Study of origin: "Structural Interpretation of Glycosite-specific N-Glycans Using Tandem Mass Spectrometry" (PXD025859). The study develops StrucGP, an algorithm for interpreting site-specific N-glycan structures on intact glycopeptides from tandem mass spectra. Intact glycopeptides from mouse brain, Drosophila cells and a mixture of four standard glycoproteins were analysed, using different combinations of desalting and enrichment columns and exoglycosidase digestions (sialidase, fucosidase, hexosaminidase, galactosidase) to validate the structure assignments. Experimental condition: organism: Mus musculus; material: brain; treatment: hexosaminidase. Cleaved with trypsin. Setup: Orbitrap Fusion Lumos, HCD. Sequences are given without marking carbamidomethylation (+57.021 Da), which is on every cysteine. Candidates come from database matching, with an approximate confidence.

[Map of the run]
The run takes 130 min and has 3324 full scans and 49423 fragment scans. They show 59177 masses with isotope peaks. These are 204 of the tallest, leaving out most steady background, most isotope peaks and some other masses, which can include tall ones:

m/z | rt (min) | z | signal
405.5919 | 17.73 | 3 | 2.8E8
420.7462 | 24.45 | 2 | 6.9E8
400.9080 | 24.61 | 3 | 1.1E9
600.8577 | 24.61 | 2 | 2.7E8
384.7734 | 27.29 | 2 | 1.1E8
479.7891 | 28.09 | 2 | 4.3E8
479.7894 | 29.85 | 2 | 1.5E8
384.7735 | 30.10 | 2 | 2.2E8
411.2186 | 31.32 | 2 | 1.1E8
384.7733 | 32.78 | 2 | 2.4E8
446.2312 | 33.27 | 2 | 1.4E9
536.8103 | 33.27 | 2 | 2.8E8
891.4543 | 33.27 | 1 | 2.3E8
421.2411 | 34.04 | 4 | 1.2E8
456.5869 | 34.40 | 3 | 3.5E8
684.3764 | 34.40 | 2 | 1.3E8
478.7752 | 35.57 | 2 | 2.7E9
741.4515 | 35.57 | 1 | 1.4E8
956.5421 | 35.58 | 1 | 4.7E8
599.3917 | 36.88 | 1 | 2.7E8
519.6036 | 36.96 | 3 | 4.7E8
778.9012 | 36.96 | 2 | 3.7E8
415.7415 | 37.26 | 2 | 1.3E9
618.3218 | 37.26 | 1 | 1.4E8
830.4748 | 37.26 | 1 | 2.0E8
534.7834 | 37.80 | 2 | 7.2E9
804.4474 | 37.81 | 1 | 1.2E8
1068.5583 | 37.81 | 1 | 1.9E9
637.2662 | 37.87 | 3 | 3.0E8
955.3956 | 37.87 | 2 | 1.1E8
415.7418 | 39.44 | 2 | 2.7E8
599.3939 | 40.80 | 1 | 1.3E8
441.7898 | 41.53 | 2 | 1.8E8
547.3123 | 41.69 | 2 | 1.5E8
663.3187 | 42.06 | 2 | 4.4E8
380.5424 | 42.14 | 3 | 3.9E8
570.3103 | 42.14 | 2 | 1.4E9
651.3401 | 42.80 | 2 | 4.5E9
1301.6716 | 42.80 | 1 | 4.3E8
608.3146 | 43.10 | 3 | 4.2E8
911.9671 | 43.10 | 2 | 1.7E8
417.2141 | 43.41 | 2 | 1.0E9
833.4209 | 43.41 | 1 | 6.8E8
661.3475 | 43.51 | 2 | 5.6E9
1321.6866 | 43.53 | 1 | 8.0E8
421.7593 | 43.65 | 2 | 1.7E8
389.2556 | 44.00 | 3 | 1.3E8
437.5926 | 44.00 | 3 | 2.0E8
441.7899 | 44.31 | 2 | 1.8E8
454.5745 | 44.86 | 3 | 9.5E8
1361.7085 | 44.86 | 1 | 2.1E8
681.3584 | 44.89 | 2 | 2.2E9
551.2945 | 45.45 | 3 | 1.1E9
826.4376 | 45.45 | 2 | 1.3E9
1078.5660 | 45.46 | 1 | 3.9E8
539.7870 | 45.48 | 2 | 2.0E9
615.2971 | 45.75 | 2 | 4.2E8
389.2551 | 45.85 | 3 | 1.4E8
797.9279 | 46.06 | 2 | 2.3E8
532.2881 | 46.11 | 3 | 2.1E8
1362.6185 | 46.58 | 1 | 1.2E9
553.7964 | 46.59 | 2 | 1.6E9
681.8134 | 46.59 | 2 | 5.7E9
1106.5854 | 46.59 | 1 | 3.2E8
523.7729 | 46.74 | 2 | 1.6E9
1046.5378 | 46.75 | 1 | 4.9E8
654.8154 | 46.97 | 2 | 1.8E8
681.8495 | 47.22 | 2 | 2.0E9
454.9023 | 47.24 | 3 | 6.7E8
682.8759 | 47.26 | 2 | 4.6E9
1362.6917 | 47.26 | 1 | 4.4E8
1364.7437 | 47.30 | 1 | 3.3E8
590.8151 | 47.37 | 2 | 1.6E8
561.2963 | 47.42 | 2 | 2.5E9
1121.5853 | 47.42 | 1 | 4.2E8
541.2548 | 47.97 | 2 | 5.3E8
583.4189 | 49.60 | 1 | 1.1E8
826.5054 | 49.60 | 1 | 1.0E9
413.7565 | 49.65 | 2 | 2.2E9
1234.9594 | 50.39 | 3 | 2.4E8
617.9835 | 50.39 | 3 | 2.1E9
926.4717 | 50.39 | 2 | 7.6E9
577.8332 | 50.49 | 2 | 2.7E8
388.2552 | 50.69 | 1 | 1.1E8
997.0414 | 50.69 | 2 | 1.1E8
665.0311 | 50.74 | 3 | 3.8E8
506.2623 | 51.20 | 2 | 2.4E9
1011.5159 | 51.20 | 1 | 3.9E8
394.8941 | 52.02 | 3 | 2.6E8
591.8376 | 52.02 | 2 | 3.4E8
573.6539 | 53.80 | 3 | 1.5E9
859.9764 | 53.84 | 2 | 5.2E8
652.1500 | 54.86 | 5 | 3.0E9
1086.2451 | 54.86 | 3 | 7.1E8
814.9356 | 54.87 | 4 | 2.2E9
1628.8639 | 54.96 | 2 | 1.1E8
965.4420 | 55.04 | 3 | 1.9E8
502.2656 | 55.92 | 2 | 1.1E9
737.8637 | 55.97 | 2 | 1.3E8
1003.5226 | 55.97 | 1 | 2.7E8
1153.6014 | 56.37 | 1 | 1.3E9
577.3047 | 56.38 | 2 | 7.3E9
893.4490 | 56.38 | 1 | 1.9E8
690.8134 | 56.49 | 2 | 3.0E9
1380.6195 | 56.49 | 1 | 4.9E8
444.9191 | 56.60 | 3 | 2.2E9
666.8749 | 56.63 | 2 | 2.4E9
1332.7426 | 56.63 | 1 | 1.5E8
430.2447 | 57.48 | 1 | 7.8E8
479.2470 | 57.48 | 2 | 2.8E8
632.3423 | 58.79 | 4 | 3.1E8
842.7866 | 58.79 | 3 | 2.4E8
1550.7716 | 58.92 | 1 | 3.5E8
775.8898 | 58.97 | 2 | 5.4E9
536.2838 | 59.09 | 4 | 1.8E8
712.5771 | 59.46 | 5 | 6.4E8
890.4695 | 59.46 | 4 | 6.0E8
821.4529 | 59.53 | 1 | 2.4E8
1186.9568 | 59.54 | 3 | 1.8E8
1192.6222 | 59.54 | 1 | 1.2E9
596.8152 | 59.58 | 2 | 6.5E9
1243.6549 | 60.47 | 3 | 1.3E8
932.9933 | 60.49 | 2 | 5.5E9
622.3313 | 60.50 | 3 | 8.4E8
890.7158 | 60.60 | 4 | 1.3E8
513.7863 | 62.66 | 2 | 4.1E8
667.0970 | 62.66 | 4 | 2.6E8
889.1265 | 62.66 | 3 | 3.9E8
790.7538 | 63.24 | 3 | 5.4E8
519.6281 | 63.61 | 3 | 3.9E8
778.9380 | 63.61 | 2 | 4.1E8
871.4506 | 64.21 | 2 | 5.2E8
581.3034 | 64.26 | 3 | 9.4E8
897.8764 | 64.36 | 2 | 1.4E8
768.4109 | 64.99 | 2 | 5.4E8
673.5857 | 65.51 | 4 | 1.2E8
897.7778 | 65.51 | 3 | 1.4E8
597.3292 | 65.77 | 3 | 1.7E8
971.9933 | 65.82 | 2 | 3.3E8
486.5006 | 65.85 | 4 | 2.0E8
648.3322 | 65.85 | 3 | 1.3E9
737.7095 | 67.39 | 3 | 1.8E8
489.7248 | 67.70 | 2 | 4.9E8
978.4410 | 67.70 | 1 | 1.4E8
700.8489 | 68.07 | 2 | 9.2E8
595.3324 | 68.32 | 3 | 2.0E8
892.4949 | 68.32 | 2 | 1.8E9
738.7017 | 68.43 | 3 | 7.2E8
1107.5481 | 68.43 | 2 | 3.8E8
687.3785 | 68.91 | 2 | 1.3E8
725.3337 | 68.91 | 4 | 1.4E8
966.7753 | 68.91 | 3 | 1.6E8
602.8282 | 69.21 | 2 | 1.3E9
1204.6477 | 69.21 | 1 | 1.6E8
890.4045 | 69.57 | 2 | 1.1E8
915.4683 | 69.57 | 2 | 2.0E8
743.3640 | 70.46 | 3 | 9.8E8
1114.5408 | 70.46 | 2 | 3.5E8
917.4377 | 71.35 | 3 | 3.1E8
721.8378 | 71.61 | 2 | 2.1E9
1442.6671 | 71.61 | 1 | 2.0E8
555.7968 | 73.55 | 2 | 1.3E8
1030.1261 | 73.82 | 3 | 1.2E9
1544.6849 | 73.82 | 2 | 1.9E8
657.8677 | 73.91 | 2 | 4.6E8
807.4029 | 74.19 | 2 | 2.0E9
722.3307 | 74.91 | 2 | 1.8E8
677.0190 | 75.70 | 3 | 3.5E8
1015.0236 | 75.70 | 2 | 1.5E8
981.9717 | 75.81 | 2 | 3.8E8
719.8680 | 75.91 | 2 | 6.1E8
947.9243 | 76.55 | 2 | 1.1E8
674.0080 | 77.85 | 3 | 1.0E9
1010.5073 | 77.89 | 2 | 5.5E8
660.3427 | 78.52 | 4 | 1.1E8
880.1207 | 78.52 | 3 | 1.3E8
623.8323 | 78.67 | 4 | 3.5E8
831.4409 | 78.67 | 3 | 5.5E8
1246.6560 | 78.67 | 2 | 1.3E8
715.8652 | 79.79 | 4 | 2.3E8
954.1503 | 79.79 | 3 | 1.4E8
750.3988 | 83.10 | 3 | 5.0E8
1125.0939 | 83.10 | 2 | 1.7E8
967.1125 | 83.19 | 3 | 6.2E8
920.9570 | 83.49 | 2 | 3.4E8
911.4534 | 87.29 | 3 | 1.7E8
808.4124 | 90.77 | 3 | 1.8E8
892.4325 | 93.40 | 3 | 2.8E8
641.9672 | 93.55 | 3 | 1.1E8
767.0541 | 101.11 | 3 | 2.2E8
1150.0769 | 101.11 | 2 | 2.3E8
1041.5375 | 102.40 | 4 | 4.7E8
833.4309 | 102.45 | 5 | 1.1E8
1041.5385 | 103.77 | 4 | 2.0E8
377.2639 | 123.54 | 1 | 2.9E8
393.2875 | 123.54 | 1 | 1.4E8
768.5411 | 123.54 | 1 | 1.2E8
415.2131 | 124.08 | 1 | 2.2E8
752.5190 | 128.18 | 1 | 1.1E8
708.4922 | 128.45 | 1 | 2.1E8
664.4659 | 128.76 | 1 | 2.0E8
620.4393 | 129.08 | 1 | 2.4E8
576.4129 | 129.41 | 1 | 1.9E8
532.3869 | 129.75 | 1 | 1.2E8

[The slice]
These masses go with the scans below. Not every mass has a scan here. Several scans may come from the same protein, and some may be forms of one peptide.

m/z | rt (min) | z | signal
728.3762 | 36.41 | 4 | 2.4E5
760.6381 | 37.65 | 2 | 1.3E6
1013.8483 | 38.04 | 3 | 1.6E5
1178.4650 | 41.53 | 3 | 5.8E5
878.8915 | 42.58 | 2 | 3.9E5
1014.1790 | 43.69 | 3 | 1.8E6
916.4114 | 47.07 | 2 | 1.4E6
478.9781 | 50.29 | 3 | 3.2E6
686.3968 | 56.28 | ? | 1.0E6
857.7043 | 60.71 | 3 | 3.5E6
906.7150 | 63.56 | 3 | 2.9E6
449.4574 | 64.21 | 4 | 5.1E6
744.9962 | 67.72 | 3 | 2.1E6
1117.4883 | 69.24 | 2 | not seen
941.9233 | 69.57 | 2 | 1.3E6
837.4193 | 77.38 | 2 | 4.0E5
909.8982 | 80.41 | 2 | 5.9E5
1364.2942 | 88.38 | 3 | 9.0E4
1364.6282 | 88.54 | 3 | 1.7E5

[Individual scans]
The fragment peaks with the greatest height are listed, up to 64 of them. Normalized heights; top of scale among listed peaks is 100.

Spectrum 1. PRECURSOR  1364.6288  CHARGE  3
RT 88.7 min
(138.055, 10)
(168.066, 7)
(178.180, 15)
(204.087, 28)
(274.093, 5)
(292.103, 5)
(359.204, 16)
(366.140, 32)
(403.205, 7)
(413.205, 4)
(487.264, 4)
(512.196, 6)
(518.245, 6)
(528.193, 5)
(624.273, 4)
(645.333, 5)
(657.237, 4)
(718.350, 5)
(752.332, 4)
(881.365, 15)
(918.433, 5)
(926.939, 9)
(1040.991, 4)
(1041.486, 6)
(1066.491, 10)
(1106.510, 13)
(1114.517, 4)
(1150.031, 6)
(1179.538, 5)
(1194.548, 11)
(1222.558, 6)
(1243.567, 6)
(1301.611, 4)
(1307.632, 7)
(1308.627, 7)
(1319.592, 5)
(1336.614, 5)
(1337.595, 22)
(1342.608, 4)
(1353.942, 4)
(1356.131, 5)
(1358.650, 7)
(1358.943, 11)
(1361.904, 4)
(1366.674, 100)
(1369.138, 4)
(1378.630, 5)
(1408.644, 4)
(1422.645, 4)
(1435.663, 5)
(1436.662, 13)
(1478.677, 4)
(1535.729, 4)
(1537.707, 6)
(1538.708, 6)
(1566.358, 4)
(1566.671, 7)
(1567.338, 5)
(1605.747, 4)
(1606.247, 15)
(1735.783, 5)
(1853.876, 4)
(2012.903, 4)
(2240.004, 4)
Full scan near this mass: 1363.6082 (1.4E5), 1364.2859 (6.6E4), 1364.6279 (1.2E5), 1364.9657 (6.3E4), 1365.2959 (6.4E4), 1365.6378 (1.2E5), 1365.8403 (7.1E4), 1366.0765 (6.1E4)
Best candidate: MYTDIQEPMLNAAQEQFGGNPFATVGSSSTSGEGTQPSR at M+1 (65%); alternatively MYTDIQEPMLNAAQEQ[Deamidated]FGGNPFATVGSSSTSGEGTQPSR (15%); alternatively MYTDIQEPMLNAAQEQFGGN[Deamidated]PFATVGSSSTSGEGTQPSR (5%)
Source protein: Ubiquilin-2 (Ubqln2, Q9QZM0)
Ion assignments (top candidate):
y14 1337.60
y3 359.20
y32^2 13C 1606.25
b7 881.37
y15 1436.66
y11 1106.51
y19^2 926.94
y16 13C 1538.71
y22^2 13C 1041.49
y16 1537.71
b10 1222.56
y14-H2O 1319.59
b15 1735.78
b11 1336.61
y6 645.33
y9 918.43
y28-H2O^2 1369.14
y32^2 1605.75
y23^2 1114.52
y27^2 1342.61
b6 752.33
y4 487.26
b5 624.27
y22^2 1040.99
b13 1478.68

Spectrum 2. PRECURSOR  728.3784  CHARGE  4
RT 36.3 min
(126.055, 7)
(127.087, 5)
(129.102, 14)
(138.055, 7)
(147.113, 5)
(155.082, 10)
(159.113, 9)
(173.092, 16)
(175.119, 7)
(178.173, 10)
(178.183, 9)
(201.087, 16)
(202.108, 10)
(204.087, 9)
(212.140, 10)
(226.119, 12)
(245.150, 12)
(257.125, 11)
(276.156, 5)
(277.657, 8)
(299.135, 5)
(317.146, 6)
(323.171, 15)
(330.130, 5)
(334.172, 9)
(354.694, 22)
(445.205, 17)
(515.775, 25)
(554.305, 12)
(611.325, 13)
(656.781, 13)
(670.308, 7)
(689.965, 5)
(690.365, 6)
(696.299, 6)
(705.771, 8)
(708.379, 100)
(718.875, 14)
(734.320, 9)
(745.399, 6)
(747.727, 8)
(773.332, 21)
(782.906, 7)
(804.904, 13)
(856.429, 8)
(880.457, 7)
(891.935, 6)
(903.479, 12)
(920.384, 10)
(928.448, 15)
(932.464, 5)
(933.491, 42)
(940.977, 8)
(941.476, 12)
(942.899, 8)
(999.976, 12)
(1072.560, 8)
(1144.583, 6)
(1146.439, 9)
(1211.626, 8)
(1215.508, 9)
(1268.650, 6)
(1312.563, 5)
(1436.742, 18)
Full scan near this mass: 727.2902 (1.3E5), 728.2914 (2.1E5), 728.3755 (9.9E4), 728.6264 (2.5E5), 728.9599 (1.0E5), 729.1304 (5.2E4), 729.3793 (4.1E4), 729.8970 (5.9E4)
Best candidate: TSQQPAGPPAQQRPPPQGGPPQPGPGPQR (90%)
Source protein: Synapsin-1 (Syn1, O88935)
Ion assignments:
y7 708.38
y9 933.49
y10^2 515.78
y7^2 354.69
b4 445.21
internal-PPQ 323.17
y6 611.33
y5 554.31
b19^2 13C 941.48
internal-PAG 226.12
y21^2 1072.56
y22^3 747.73
b19^2 940.98
y5^2 277.66
y1 175.12
b3 317.15
y12 1144.58
b19-NH3^2 932.46
b3-H2O 299.14

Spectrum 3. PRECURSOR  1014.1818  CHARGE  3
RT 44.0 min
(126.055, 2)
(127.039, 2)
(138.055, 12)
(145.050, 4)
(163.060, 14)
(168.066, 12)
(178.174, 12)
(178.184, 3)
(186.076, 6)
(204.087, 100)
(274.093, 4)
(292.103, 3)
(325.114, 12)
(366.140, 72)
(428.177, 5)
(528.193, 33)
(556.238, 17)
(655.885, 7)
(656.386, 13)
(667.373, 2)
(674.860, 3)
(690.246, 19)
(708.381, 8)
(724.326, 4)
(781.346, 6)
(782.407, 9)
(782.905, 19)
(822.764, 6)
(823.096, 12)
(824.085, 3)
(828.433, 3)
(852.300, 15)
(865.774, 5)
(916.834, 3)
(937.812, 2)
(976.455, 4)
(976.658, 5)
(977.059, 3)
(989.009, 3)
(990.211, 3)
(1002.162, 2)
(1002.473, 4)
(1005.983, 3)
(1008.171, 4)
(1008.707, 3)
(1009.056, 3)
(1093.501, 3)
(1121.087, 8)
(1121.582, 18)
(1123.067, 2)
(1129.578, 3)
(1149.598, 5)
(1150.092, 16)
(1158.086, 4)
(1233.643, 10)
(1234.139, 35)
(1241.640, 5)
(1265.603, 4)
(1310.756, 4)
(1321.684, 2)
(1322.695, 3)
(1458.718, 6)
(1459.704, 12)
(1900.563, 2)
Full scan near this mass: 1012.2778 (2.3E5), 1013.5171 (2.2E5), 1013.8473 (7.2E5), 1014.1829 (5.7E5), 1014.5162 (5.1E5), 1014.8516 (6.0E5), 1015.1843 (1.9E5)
Best candidate: QTSQQPAGPPAQQRPPPQ[Deamidated]GGPPQPGPGPQR at M+1 (15%); alternatively QTSQ[Deamidated]QPAGPPAQQ[Deamidated]RPPPQGGPPQPGPGPQR (5%); alternatively Q[Deamidated]TSQQPAGPPAQQ[Deamidated]RPPPQGGPPQPGPGPQR (5%); alternatively QTSQ[Deamidated]QPAGPPAQQRPPPQ[Deamidated]GGPPQPGPGPQR (5%)
Source protein: Synapsin-1 (Syn1, O88935), if the peptide is right
Ion assignments (top candidate):
y25^2 1234.14
y16^2 782.91
y22^2 1121.58
b5-NH3 556.24
y23^2 1150.09
y7 708.38
b8-NH3 781.35
b14-NH3 1458.72
b4-NH3 428.18
b7-NH3 724.33
precursor-NH3^3 1008.17
y19^2 989.01

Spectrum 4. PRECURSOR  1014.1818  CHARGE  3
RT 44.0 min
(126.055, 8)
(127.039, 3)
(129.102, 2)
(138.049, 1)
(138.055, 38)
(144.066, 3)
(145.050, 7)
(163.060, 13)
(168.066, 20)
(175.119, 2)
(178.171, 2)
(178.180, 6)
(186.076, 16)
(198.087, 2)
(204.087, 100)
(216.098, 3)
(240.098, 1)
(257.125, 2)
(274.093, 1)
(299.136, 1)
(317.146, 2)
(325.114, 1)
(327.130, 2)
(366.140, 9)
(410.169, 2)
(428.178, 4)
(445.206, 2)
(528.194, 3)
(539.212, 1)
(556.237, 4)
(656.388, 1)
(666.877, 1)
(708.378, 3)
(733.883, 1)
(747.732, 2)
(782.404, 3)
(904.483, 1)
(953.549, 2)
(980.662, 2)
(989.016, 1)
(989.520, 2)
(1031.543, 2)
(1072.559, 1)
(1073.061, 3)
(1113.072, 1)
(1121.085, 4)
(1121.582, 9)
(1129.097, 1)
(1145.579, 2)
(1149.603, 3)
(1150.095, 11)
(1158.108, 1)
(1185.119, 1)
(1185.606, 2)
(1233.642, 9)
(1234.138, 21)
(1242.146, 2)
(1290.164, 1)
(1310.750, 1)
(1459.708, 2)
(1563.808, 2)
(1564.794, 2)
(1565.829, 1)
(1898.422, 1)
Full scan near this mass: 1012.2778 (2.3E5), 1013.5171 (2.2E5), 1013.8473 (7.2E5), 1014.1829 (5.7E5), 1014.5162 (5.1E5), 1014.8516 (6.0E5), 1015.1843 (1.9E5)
Best candidate: QTSQQPAGPPAQ[Deamidated]QRPPPQGGPPQPGPGPQR at M+1 (80%)
Source protein: Synapsin-1 (Syn1, O88935), if the peptide is right
Ion assignments:
y25^2 1234.14
y23^2 1150.10
y22^2 1121.58
b5-NH3 556.24
b4-NH3 428.18
y16^2 782.40
y7 708.38
y21^2 1073.06
y1 175.12
b14-NH3 1459.71
b3 317.15
y19^2 13C 989.52
y24^2 1185.61
y16 1563.81
b4 445.21
y22-NH3^2 1113.07
b3-H2O 299.14
y19^2 989.02
y15^2 733.88

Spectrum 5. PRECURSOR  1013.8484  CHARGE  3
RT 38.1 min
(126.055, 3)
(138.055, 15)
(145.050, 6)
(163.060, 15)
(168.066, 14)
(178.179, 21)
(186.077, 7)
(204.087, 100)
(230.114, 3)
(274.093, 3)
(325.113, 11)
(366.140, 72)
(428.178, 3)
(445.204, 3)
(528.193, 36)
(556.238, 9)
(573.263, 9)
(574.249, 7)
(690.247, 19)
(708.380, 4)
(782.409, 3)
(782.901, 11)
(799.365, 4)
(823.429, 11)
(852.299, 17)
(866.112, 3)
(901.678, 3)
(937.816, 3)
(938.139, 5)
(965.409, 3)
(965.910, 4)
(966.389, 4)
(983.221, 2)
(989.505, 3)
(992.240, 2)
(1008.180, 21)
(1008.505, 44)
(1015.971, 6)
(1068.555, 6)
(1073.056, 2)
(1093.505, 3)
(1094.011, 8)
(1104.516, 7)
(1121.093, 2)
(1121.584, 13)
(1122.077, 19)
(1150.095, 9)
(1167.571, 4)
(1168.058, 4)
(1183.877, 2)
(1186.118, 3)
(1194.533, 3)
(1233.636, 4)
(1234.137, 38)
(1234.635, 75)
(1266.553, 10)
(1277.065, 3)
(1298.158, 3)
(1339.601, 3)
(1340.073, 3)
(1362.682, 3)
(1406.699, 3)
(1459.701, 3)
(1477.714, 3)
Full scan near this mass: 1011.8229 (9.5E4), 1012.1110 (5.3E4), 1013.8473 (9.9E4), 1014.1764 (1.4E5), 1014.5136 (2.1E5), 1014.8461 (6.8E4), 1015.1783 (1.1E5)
Best candidate: QTSQQPAGPPAQ[Deamidated]QRPPPQGGPPQPGPGPQR (15%); alternatively QTSQQPAGPPAQQ[Deamidated]RPPPQGGPPQPGPGPQR (15%); alternatively QTSQQPAGPPAQQRPPPQ[Deamidated]GGPPQPGPGPQR (5%)
The fragments leave the site open.
Source protein: Synapsin-1 (Syn1, O88935), if the peptide is right
Ion assignments (top candidate):
y25^2 13C 1234.64
y25^2 1234.14
precursor-NH3^3 1008.18
y22^2 13C 1122.08
y22^2 1121.58
y23^2 1150.10
b5 573.26
b5-NH3 556.24
y7 708.38
y26^2 1298.16
y16^2 782.41
b14-NH3 1459.70
b4 445.20
b2 230.11
b4-NH3 428.18
y21^2 1073.06

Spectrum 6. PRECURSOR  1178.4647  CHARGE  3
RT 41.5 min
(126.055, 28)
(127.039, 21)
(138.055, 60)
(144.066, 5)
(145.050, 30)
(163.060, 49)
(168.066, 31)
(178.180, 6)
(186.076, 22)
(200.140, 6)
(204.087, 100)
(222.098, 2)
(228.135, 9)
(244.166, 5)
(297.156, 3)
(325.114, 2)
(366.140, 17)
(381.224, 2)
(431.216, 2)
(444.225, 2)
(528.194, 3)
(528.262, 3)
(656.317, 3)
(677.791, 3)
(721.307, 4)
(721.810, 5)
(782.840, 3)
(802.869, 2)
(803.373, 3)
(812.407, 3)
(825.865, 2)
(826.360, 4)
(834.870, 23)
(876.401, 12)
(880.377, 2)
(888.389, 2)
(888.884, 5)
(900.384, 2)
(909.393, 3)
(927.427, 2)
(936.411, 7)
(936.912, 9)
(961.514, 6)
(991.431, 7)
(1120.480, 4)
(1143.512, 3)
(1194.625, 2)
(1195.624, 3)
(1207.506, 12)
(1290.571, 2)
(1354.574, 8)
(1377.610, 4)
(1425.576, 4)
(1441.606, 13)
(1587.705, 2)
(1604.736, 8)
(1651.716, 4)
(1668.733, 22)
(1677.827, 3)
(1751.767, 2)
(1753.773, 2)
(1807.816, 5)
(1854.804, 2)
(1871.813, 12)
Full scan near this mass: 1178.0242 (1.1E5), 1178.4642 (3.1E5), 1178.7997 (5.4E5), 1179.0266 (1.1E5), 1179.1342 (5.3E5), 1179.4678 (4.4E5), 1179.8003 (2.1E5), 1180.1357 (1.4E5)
Best candidate: EDCIM[Oxidation]MLRTGMWNDAPCDNENDNWICEK (30%); alternatively EDCIMM[Oxidation]LRTGMWNDAPCDNENDNWICEK (25%); alternatively EDCIMMLRTGM[Oxidation]WNDAPCDNENDNWICEK (5%)
The fragments leave the site open.
Source protein: C-type lectin domain family 4 member G (CLEC4G, E1B7F4, Bos taurus), if the peptide is right
Ion assignments (top candidate):
y9 1207.51
b11 1354.57
b11^2 677.79
b11-CH4SO 1290.57

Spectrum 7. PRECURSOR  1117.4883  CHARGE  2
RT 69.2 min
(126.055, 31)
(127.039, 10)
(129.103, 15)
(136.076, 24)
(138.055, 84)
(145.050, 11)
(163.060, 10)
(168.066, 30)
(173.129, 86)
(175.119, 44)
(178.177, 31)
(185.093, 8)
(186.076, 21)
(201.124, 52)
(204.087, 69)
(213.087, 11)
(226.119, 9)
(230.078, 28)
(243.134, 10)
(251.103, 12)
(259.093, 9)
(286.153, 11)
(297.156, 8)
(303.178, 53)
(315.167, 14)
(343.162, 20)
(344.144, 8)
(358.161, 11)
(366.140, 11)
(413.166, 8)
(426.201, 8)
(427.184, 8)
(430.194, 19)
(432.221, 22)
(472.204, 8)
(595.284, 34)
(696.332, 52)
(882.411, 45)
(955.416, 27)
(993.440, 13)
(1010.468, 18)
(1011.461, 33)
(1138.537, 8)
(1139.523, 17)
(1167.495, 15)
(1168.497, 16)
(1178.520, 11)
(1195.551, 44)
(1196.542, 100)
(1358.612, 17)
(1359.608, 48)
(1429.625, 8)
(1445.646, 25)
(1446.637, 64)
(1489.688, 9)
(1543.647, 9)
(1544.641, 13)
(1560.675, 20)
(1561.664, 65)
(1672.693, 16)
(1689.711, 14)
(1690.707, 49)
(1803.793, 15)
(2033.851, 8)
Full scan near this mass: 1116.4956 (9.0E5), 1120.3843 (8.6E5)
Best candidate: TVNDLEDSYGQQ[Deamidated]WTYEQR at M+1 (90%)
Source protein: Sodium/potassium-transporting ATPase subunit alpha-3 (Atp1a3, Q6PIC6)
Ion assignments:
y9 1196.54
a2 173.13
y12 1561.66
y11 1446.64
y2 303.18
b2 201.12
y5 696.33
y13 1690.71
y10 1359.61
y6 882.41
y1 175.12
y4 595.28
y7 1011.46
internal-ND 230.08
Y immonium 136.08
y3 432.22
internal-NDL 343.16
b4 430.19
y8 1139.52
y13-H2O 1672.69
y14 1803.79
b3 315.17
y7-H2O 993.44
y12-NH3 1544.64
internal-SY 251.10
y9-H2O 1178.52
y2-NH3 286.15
internal-DLE 358.16
internal-LE 243.13
y12-H2O 1543.65
internal-NDLE 472.20
b3-H2O 297.16
b4-NH3 413.17

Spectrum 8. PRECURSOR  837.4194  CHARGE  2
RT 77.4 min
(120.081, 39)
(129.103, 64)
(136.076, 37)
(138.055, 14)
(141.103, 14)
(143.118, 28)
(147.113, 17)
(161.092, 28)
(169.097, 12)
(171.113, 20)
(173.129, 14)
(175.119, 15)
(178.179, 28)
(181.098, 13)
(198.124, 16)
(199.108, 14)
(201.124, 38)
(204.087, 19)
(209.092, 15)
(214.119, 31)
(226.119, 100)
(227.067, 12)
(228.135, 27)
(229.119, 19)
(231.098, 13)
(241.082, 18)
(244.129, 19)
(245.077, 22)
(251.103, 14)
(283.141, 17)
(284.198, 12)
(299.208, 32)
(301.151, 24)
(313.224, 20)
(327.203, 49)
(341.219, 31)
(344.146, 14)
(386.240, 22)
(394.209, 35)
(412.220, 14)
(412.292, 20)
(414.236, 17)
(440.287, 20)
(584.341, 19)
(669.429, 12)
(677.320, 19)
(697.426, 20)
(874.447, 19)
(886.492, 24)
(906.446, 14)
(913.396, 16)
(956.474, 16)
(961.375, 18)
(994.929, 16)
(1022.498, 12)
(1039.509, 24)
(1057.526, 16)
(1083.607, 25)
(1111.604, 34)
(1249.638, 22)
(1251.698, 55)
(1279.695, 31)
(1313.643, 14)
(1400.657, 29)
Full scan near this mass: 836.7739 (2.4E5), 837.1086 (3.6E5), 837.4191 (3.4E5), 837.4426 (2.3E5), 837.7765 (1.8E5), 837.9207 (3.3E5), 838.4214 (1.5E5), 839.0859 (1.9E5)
Best candidate: GVGIISEGNETVEDIAA (90%)
Source protein: Sodium/potassium-transporting ATPase subunit alpha-3 (Atp1a3, Q6PIC6) (or a close relative)
Ion assignments:
a2 129.10
b4 327.20
a4 299.21
b3 214.12
b14 1400.66
y2 161.09
b11-H2O 1039.51
b5 440.29
a5 412.29
b11 1057.53
b10 956.47

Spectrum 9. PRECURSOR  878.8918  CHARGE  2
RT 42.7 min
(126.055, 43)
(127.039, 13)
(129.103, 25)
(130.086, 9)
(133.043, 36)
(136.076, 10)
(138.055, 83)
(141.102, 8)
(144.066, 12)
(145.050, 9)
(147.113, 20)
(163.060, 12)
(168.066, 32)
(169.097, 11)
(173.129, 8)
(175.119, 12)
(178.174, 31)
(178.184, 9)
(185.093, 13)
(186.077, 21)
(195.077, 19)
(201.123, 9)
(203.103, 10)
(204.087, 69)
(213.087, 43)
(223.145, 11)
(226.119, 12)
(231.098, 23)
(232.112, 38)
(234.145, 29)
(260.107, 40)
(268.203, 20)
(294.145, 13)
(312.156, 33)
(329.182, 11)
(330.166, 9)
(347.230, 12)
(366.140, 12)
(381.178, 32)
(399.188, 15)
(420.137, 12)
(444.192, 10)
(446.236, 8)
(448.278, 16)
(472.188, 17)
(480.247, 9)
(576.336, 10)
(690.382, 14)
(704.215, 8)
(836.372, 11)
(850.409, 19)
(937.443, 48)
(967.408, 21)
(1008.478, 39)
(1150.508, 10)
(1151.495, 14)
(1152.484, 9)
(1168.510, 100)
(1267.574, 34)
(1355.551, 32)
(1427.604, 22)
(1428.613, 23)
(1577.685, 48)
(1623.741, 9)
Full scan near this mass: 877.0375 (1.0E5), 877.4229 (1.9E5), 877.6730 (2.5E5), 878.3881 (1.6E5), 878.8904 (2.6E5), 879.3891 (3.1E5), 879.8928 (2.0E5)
Best candidate: ETVCVCASCNQTLSK (99%)
Source protein: Protrudin (Zfyve27, Q3TXX3)
Ion assignments:
y10 1168.51
y8 937.44
b2-H2O 213.09
y9 1008.48
C(cam) immonium 133.04
y11 1267.57
b3-H2O 312.16
y2 234.15
y1-H2O 129.10
y12 13C 1428.61
b2 231.10
y12 1427.60
y1 147.11
y7 850.41
b4-H2O 472.19
y4 448.28
y6 690.38
internal-CVC 420.14
y3 347.23
y5 576.34
a2 203.10
y10-H2O 1150.51
y1-NH3 130.09
b3 330.17

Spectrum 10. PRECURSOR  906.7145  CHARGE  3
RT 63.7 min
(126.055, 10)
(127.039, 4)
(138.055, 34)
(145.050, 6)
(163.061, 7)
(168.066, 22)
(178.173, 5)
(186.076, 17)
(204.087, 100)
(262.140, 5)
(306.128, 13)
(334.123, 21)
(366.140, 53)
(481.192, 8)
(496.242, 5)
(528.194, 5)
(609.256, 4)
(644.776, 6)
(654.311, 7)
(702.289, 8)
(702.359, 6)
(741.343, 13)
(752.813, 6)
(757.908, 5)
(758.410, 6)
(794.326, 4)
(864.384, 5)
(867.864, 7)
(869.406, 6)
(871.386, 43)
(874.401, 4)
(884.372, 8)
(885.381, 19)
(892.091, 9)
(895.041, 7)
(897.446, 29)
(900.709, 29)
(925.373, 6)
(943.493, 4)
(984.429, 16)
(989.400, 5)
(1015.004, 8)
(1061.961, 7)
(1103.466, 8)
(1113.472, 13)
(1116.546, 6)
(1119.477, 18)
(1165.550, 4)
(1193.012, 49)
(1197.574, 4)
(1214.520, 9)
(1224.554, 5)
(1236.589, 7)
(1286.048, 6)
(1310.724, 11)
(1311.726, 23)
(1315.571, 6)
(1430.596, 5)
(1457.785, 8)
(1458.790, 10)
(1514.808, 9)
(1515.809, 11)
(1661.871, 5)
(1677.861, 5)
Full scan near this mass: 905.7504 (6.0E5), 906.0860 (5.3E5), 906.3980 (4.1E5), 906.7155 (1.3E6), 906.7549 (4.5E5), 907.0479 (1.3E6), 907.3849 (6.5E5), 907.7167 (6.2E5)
Best candidate: M[Oxidation]WFDNQIHEADTTEDQSGTSFDK (85%); alternatively MW[Oxidation]FDNQIHEADTTEDQSGTSFDK (10%)
The fragments leave the site open.
Source protein: Sodium/potassium-transporting ATPase subunit alpha-3 (Atp1a3, Q6PIC6)
Ion assignments (top candidate):
y21^2 1193.01
precursor-H2O^3 900.71
b2 334.12
precursor-CH4SO^3 885.38
y20^2 1119.48
y9 984.43
y10 1113.47
y7 741.34
a2 306.13
y11 1214.52
b3 481.19
b11^2 702.29
y16^2 884.37
y6 654.31
b14^2 867.86
y19^2 1061.96
b10^2 644.78
y22^2 1286.05
b15^2 925.37
y12 1315.57
b12^2 752.81
y8 869.41
y4 496.24
b16^2 989.40
b10-CH4SO 1224.55
y13 1430.60
y2 262.14
b13-H2O^2 794.33
b9^2 609.26

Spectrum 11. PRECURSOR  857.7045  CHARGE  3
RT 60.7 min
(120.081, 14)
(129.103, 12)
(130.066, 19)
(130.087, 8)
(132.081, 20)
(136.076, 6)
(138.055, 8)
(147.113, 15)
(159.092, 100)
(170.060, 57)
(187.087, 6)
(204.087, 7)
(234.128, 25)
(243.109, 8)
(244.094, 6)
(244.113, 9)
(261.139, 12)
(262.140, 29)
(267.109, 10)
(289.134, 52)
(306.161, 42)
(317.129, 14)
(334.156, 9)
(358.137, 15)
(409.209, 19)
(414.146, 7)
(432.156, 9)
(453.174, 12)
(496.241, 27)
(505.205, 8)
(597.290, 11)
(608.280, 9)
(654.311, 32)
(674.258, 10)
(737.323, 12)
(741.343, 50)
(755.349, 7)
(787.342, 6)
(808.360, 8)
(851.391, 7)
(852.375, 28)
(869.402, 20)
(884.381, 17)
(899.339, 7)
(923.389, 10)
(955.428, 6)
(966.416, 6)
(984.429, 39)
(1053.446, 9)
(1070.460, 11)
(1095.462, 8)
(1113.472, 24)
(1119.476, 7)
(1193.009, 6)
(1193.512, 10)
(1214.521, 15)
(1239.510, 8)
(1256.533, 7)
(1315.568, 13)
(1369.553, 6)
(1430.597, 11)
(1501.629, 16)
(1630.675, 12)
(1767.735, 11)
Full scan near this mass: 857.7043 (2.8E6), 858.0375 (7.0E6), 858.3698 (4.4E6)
Compared with scan 10, this peptide measures about 147.03 Da lighter. Shared peaks include scan 10's y8, y9, y10, y11, y12, y13, y20^2 and y21^2. Shifted by that mass: scan 10's b3 to 334.16 (b2 here).
Best candidate: WFDNQIHEADTTEDQSGTSFDK (99%)
Source protein: Sodium/potassium-transporting ATPase subunit alpha-3 (Atp1a3, Q6PIC6)
Ion assignments:
W immonium 159.09
y7 741.34
a2 306.16
y9 984.43
y6 654.31
y2 262.14
y8-NH3 852.38
y4 496.24
y10 1113.47
y8 869.40
y3 409.21
y14 1501.63
y11 1214.52
internal-DNQ 358.14
y1 147.11
F immonium 120.08
y12 1315.57
internal-HEAD 453.17
y15 1630.68
y1-H2O 129.10
y5 597.29
y16 1767.74
y13 1430.60
b5-NH3 674.26
y21^2 13C 1193.51
internal-HE 267.11
b2 334.16
b8-NH3 1053.45
y1-NH3 130.09
y10-H2O 1095.46
internal-FDNQ 505.21
internal-NQ 243.11
b10-NH3 1239.51
y20^2 1119.48
b10 1256.53
y8-H2O 851.39
y21^2 1193.01
internal-DQ 244.09
b6-NH3 787.34
y9-H2O 966.42

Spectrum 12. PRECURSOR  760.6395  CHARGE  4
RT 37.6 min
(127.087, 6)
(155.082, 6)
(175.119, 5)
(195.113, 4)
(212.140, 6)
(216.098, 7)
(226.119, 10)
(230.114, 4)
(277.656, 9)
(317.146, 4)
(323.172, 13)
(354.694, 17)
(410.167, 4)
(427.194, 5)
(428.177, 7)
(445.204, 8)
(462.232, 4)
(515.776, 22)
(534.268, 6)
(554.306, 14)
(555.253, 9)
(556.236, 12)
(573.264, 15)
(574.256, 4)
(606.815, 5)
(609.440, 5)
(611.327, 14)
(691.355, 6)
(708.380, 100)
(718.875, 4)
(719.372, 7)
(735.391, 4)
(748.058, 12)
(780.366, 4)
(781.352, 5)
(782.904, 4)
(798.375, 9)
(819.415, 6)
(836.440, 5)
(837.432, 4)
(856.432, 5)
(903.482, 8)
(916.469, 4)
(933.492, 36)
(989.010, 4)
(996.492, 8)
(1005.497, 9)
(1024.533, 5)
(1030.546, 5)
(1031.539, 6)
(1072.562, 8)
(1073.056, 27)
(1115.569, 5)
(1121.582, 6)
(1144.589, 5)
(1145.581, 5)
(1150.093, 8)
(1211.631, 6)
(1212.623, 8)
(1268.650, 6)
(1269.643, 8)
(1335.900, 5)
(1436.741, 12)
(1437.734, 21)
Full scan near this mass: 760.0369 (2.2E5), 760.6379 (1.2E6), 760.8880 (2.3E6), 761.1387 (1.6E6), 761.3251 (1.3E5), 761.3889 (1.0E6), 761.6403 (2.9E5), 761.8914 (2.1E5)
Relative to scan 2, this peptide measures about 129.04 Da heavier. Recurring here: that scan's y5, y5^2, y6, y7, y7^2, y9, y10^2 and y12. Moved by the same mass, divided by the ion's charge: that scan's b19^2 to 1005.50 (b20^2 here).
Best candidate: QTSQQPAGPPAQQRPPPQ[Deamidated]GGPPQPGPGPQR (55%); alternatively QTSQQPAGPPAQ[Deamidated]QRPPPQGGPPQPGPGPQR (20%); alternatively QTSQQPAGPPAQQ[Deamidated]RPPPQGGPPQPGPGPQR (15%)
The fragments leave the site open.
Source protein: Synapsin-1 (Syn1, O88935)
Ion assignments (top candidate):
y7 708.38
y9 933.49
y21^2 1073.06
y10^2 515.78
y7^2 354.69
b5 573.26
y6 611.33
y5 554.31
internal-PPQ 323.17
b5-NH3 556.24
y22^3 748.06
internal-QP 226.12
b8 798.38
b20^2 1005.50
b5-H2O 555.25
y5^2 277.66
b4 445.20
b20-H2O^2 996.49
y23^2 1150.09
internal-SQ 216.10
b4-NH3 428.18
internal-GP-CO 127.09
y7-NH3 691.36
internal-GP 155.08
y8-NH3 819.42
internal-PQPGPG 534.27
y22^2 1121.58
y10 1030.55
b8-NH3 781.35
y20^2 1024.53
y8 836.44
b4-H2O 427.19
y12 1144.59
y1 175.12
b8-H2O 780.37
y16^2 782.90
y19^2 989.01
b2 230.11
b3 317.15
y9-NH3 916.47
internal-PP 195.11

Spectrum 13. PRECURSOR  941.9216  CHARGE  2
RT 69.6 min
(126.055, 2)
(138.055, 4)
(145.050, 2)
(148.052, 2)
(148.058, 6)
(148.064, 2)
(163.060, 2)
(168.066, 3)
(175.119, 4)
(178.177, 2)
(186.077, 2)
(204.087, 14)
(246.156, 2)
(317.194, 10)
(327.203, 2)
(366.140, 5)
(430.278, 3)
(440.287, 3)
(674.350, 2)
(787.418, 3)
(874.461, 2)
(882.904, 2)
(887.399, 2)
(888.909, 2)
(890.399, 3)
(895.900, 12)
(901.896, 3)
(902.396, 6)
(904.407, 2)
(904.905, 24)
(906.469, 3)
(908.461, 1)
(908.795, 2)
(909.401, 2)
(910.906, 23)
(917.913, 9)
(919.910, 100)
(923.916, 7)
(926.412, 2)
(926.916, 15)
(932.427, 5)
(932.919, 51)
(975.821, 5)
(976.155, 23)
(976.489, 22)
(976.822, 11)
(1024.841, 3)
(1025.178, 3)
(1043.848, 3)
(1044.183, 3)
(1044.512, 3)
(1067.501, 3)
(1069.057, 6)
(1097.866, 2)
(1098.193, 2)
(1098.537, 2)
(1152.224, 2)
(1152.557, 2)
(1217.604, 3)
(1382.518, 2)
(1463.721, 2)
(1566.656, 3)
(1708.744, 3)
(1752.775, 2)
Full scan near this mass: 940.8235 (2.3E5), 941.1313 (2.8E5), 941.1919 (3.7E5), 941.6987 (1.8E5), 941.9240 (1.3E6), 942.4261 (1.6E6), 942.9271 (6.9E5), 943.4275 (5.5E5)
Best candidate: GVGIISEGNETVEDIAAR plus an iron(III) ion in place of three protons (+52.911 Da), site not determined (40%)
Source protein: Sodium/potassium-transporting ATPase subunit alpha-3 (Atp1a3, Q6PIC6) (or a close relative), if the peptide is right
Ion assignments:
precursor-H2O^2 932.92
y17-NH3^2 904.91
y3 317.19
y1 175.12
b15 1566.66
y4 430.28
b5 440.29
b4 327.20
y17-H2O^2 904.41
y2 246.16
y8 874.46
y6 674.35

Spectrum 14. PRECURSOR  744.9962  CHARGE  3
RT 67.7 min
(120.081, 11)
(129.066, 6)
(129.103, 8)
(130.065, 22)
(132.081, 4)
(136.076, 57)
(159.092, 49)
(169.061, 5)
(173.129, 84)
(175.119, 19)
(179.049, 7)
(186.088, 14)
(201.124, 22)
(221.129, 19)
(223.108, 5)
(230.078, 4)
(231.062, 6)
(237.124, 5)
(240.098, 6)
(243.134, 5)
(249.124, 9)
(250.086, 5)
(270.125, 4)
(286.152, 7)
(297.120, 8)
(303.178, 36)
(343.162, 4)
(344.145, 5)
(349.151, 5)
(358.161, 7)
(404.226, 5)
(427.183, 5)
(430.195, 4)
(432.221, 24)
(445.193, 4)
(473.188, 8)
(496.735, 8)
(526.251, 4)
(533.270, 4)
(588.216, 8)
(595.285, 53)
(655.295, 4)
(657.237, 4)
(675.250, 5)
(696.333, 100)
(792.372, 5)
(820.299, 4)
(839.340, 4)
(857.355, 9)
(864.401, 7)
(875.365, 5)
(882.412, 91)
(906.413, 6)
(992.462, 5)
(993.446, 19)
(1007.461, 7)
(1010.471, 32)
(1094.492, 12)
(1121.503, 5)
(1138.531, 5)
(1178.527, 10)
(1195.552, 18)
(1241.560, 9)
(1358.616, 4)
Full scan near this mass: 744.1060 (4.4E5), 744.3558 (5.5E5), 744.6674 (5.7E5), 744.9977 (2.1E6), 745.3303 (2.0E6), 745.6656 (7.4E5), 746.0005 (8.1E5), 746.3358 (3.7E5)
Best candidate: TVN[Deamidated]DLEDSYGQQWTYEQR (85%)
Source protein: Sodium/potassium-transporting ATPase subunit alpha-3 (Atp1a3, Q6PIC6)
Ion assignments:
y5 696.33
y6 882.41
a2 173.13
Y immonium 136.08
y4 595.29
W immonium 159.09
y2 303.18
y7 1010.47
y3 432.22
b2 201.12
y1 175.12
y7-NH3 993.45
y9 1195.55
internal-GQ 186.09
y9-NH3 1178.53
b8-H2O 857.36
internal-N[Deamidated]DLE 473.19
y7-H2O^2 496.74
y6-H2O 864.40
y2-NH3 286.15
internal-DLE 358.16
internal-N[Deamidated]D 231.06
b8 875.37
y8 1138.53
internal-N[Deamidated]DL 344.15
internal-LE 243.13
y7-H2O 992.46
internal-YGQ 349.15
y8-NH3 1121.50
b6-H2O 655.30
internal-LEDS 445.19
b5-H2O 526.25
y10 1358.62

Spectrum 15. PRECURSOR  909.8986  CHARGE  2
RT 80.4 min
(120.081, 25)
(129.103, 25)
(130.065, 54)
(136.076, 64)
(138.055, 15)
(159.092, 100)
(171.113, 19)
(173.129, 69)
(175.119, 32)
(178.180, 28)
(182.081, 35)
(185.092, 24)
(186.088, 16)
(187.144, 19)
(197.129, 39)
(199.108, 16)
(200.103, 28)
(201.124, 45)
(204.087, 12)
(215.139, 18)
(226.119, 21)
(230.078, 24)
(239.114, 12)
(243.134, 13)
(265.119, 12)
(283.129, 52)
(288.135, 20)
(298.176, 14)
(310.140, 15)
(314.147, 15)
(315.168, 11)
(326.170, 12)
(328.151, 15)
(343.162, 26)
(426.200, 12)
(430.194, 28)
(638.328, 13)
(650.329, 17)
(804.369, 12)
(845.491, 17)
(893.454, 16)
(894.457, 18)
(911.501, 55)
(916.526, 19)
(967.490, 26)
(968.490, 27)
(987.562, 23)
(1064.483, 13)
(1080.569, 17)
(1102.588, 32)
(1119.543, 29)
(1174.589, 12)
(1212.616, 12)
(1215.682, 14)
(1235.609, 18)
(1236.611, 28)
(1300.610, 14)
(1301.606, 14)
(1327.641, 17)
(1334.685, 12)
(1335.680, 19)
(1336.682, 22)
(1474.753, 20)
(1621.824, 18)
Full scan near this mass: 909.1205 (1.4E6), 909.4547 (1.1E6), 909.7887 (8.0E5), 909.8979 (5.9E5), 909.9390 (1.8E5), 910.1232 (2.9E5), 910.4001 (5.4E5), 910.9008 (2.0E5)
Best candidate: TVNDLEDSYGQQWTY (80%)
Source protein: Sodium/potassium-transporting ATPase subunit alpha-3 (Atp1a3, Q6PIC6), if the peptide is right
Ion assignments:
W immonium 159.09
a2 173.13
Y immonium 136.08
y2 283.13
b2 201.12
y1 182.08
b4 430.19
internal-NDL 343.16
internal-GQQ 314.15
y2-H2O 265.12
b3 315.17

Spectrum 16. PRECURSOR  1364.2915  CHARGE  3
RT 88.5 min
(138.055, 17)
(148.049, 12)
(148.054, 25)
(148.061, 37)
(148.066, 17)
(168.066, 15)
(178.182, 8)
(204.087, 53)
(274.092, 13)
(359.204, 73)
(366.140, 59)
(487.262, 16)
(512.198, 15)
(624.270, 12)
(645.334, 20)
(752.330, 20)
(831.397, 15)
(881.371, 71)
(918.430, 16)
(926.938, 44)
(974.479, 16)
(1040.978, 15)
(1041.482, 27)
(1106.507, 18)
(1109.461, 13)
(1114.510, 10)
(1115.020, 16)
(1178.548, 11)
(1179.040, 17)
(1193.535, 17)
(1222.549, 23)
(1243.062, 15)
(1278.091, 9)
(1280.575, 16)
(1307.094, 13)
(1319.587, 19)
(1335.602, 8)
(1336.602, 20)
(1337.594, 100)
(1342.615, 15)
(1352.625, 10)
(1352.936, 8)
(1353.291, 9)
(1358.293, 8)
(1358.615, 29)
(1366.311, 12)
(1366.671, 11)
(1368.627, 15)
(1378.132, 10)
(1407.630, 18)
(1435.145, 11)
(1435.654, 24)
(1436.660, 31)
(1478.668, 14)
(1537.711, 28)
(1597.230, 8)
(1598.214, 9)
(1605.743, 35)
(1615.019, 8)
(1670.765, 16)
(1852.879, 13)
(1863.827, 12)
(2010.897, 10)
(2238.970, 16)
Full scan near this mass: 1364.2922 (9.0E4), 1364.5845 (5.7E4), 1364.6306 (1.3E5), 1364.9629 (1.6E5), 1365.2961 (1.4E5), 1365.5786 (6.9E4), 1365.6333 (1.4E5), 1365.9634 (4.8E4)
Best candidate: MYTDIQEPMLNAAQEQFGGNPFATVGSSSTSGEGTQPSR (99%)
Source protein: Ubiquilin-2 (Ubqln2, Q9QZM0)
Ion assignments:
y14 1337.59
y3 359.20
b7 881.37
y19^2 926.94
y32^2 1605.74
y15 1436.66
precursor-NH3^3 1358.62
y16 1537.71
y22^2 13C 1041.48
y29^2 13C 1435.65
b10 1222.55
b6 752.33
y6 645.33
b11 1336.60
b12 1407.63
y11 1106.51
y24^2 13C 1179.04
y12 1193.54
y9 918.43
y13 1280.58
b20 2238.97
y4 487.26
y23^2 13C 1115.02
y8 831.40
y25^2 1243.06
y27^2 1342.62
y22^2 1040.98
b13 1478.67
y19 1852.88
y26^2 1307.09
b9 1109.46
b16 1863.83
b5 624.27
y29^2 1435.15
y24^2 1178.55
b17 2010.90
y23^2 1114.51
y28^2 1378.13
precursor-H2O^3 1358.29
y32-NH3^2 1597.23

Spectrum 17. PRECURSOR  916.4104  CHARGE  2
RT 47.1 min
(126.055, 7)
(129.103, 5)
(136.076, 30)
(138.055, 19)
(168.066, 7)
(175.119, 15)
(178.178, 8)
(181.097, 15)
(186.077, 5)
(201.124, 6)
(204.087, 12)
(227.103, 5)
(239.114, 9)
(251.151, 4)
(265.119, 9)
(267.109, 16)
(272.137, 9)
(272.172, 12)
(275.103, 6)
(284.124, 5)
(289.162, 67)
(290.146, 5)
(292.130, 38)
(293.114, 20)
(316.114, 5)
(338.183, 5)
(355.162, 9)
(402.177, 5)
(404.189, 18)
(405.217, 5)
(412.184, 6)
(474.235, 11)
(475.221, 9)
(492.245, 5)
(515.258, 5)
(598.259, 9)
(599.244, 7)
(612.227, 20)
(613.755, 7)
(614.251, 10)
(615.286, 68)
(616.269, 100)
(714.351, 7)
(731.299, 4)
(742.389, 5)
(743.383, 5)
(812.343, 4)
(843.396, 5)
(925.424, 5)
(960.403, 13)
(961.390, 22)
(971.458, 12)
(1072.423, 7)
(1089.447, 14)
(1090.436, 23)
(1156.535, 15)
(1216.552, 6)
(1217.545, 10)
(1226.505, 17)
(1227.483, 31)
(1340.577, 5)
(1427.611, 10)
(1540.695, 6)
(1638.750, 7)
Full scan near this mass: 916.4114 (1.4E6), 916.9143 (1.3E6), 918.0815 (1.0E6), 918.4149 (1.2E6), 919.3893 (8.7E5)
Best candidate: YQLSIHETEDPN[Deamidated]DNR (98%)
Source protein: Sodium/potassium-transporting ATPase subunit alpha-3 (Atp1a3, Q6PIC6)
Ion assignments:
y5 616.27
y2 289.16
b2 292.13
y10 1227.48
Y immonium 136.08
y9 1090.44
y8 961.39
y3 404.19
internal-HE 267.11
y1 175.12
b4-H2O 474.24
y12 1427.61
y10^2 614.25
b4-NH3 475.22
internal-HE-CO 239.11
y5-H2O 598.26
y2-NH3 272.14
y9-H2O 1072.42
y5-NH3 599.24
internal-LS 201.12
b10 1216.55
y13 1540.70
b2-NH3 275.10
y11 1340.58
b3 405.22
b4 492.25
internal-SIH 338.18
b6 742.39
y6 731.30
internal-IH 251.15

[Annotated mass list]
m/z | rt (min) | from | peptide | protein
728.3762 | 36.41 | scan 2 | TSQQPAGPPAQQRPPPQGGPPQPGPGPQR | Syn1
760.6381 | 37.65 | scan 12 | QTSQQPAGPPAQQRPPPQ[Deamidated]GGPPQPGPGPQR (site uncertain) | Syn1
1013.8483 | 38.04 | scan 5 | QTSQQPAGPPAQ[Deamidated]QRPPPQGGPPQPGPGPQR (only a guess) | Syn1, if the peptide is right
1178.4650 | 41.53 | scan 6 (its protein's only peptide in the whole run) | EDCIM[Oxidation]MLRTGMWNDAPCDNENDNWICEK (only a guess) | CLEC4G, if the peptide is right (rests on one peptide)
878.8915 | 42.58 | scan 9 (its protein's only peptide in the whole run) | ETVCVCASCNQTLSK | Zfyve27 (rests on one peptide)
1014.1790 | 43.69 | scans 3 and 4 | QTSQQPAGPPAQ[Deamidated]QRPPPQGGPPQPGPGPQR at M+1 (uncertain) | Syn1, if the peptide is right
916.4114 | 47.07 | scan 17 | YQLSIHETEDPN[Deamidated]DNR | Atp1a3
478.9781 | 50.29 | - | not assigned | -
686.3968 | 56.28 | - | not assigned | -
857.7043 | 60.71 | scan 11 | WFDNQIHEADTTEDQSGTSFDK | Atp1a3
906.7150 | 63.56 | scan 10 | M[Oxidation]WFDNQIHEADTTEDQSGTSFDK (site uncertain) | Atp1a3
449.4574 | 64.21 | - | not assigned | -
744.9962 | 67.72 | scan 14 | TVN[Deamidated]DLEDSYGQQWTYEQR | Atp1a3
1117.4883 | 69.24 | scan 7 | TVNDLEDSYGQQ[Deamidated]WTYEQR at M+1 | Atp1a3
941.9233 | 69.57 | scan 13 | GVGIISEGNETVEDIAAR with an iron(III) ion in place of three protons (+52.911 Da) (unlocalised) (only a guess) | Atp1a3 (or a close relative), if the peptide is right
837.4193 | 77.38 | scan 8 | GVGIISEGNETVEDIAA | Atp1a3 (or a close relative)
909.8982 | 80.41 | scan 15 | TVNDLEDSYGQQWTY (uncertain) | Atp1a3, if the peptide is right
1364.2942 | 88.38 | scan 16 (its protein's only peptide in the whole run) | MYTDIQEPMLNAAQEQFGGNPFATVGSSSTSGEGTQPSR | Ubqln2 (rests on one peptide)
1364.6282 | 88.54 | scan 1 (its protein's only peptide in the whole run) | MYTDIQEPMLNAAQEQFGGNPFATVGSSSTSGEGTQPSR at M+1 (modification uncertain) | Ubqln2 (rests on one peptide)

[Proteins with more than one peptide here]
- Scans 2 and 12: 2 peptides of Synapsin-1 (Syn1, O88935). These scans cover residues 447-476 of its 706 residues. Scans 3, 4 and 5 may belong here too.
- Scans 7, 8, 10, 11, 14 and 17: 5 peptides of Sodium/potassium-transporting ATPase subunit alpha-3 (Atp1a3, Q6PIC6). These scans cover residues 381-403, 478-492, 620-636 and 884-901 of its 1013 residues. 1 of the peptides could also come from a close relative. Scans 13 and 15 may belong here too.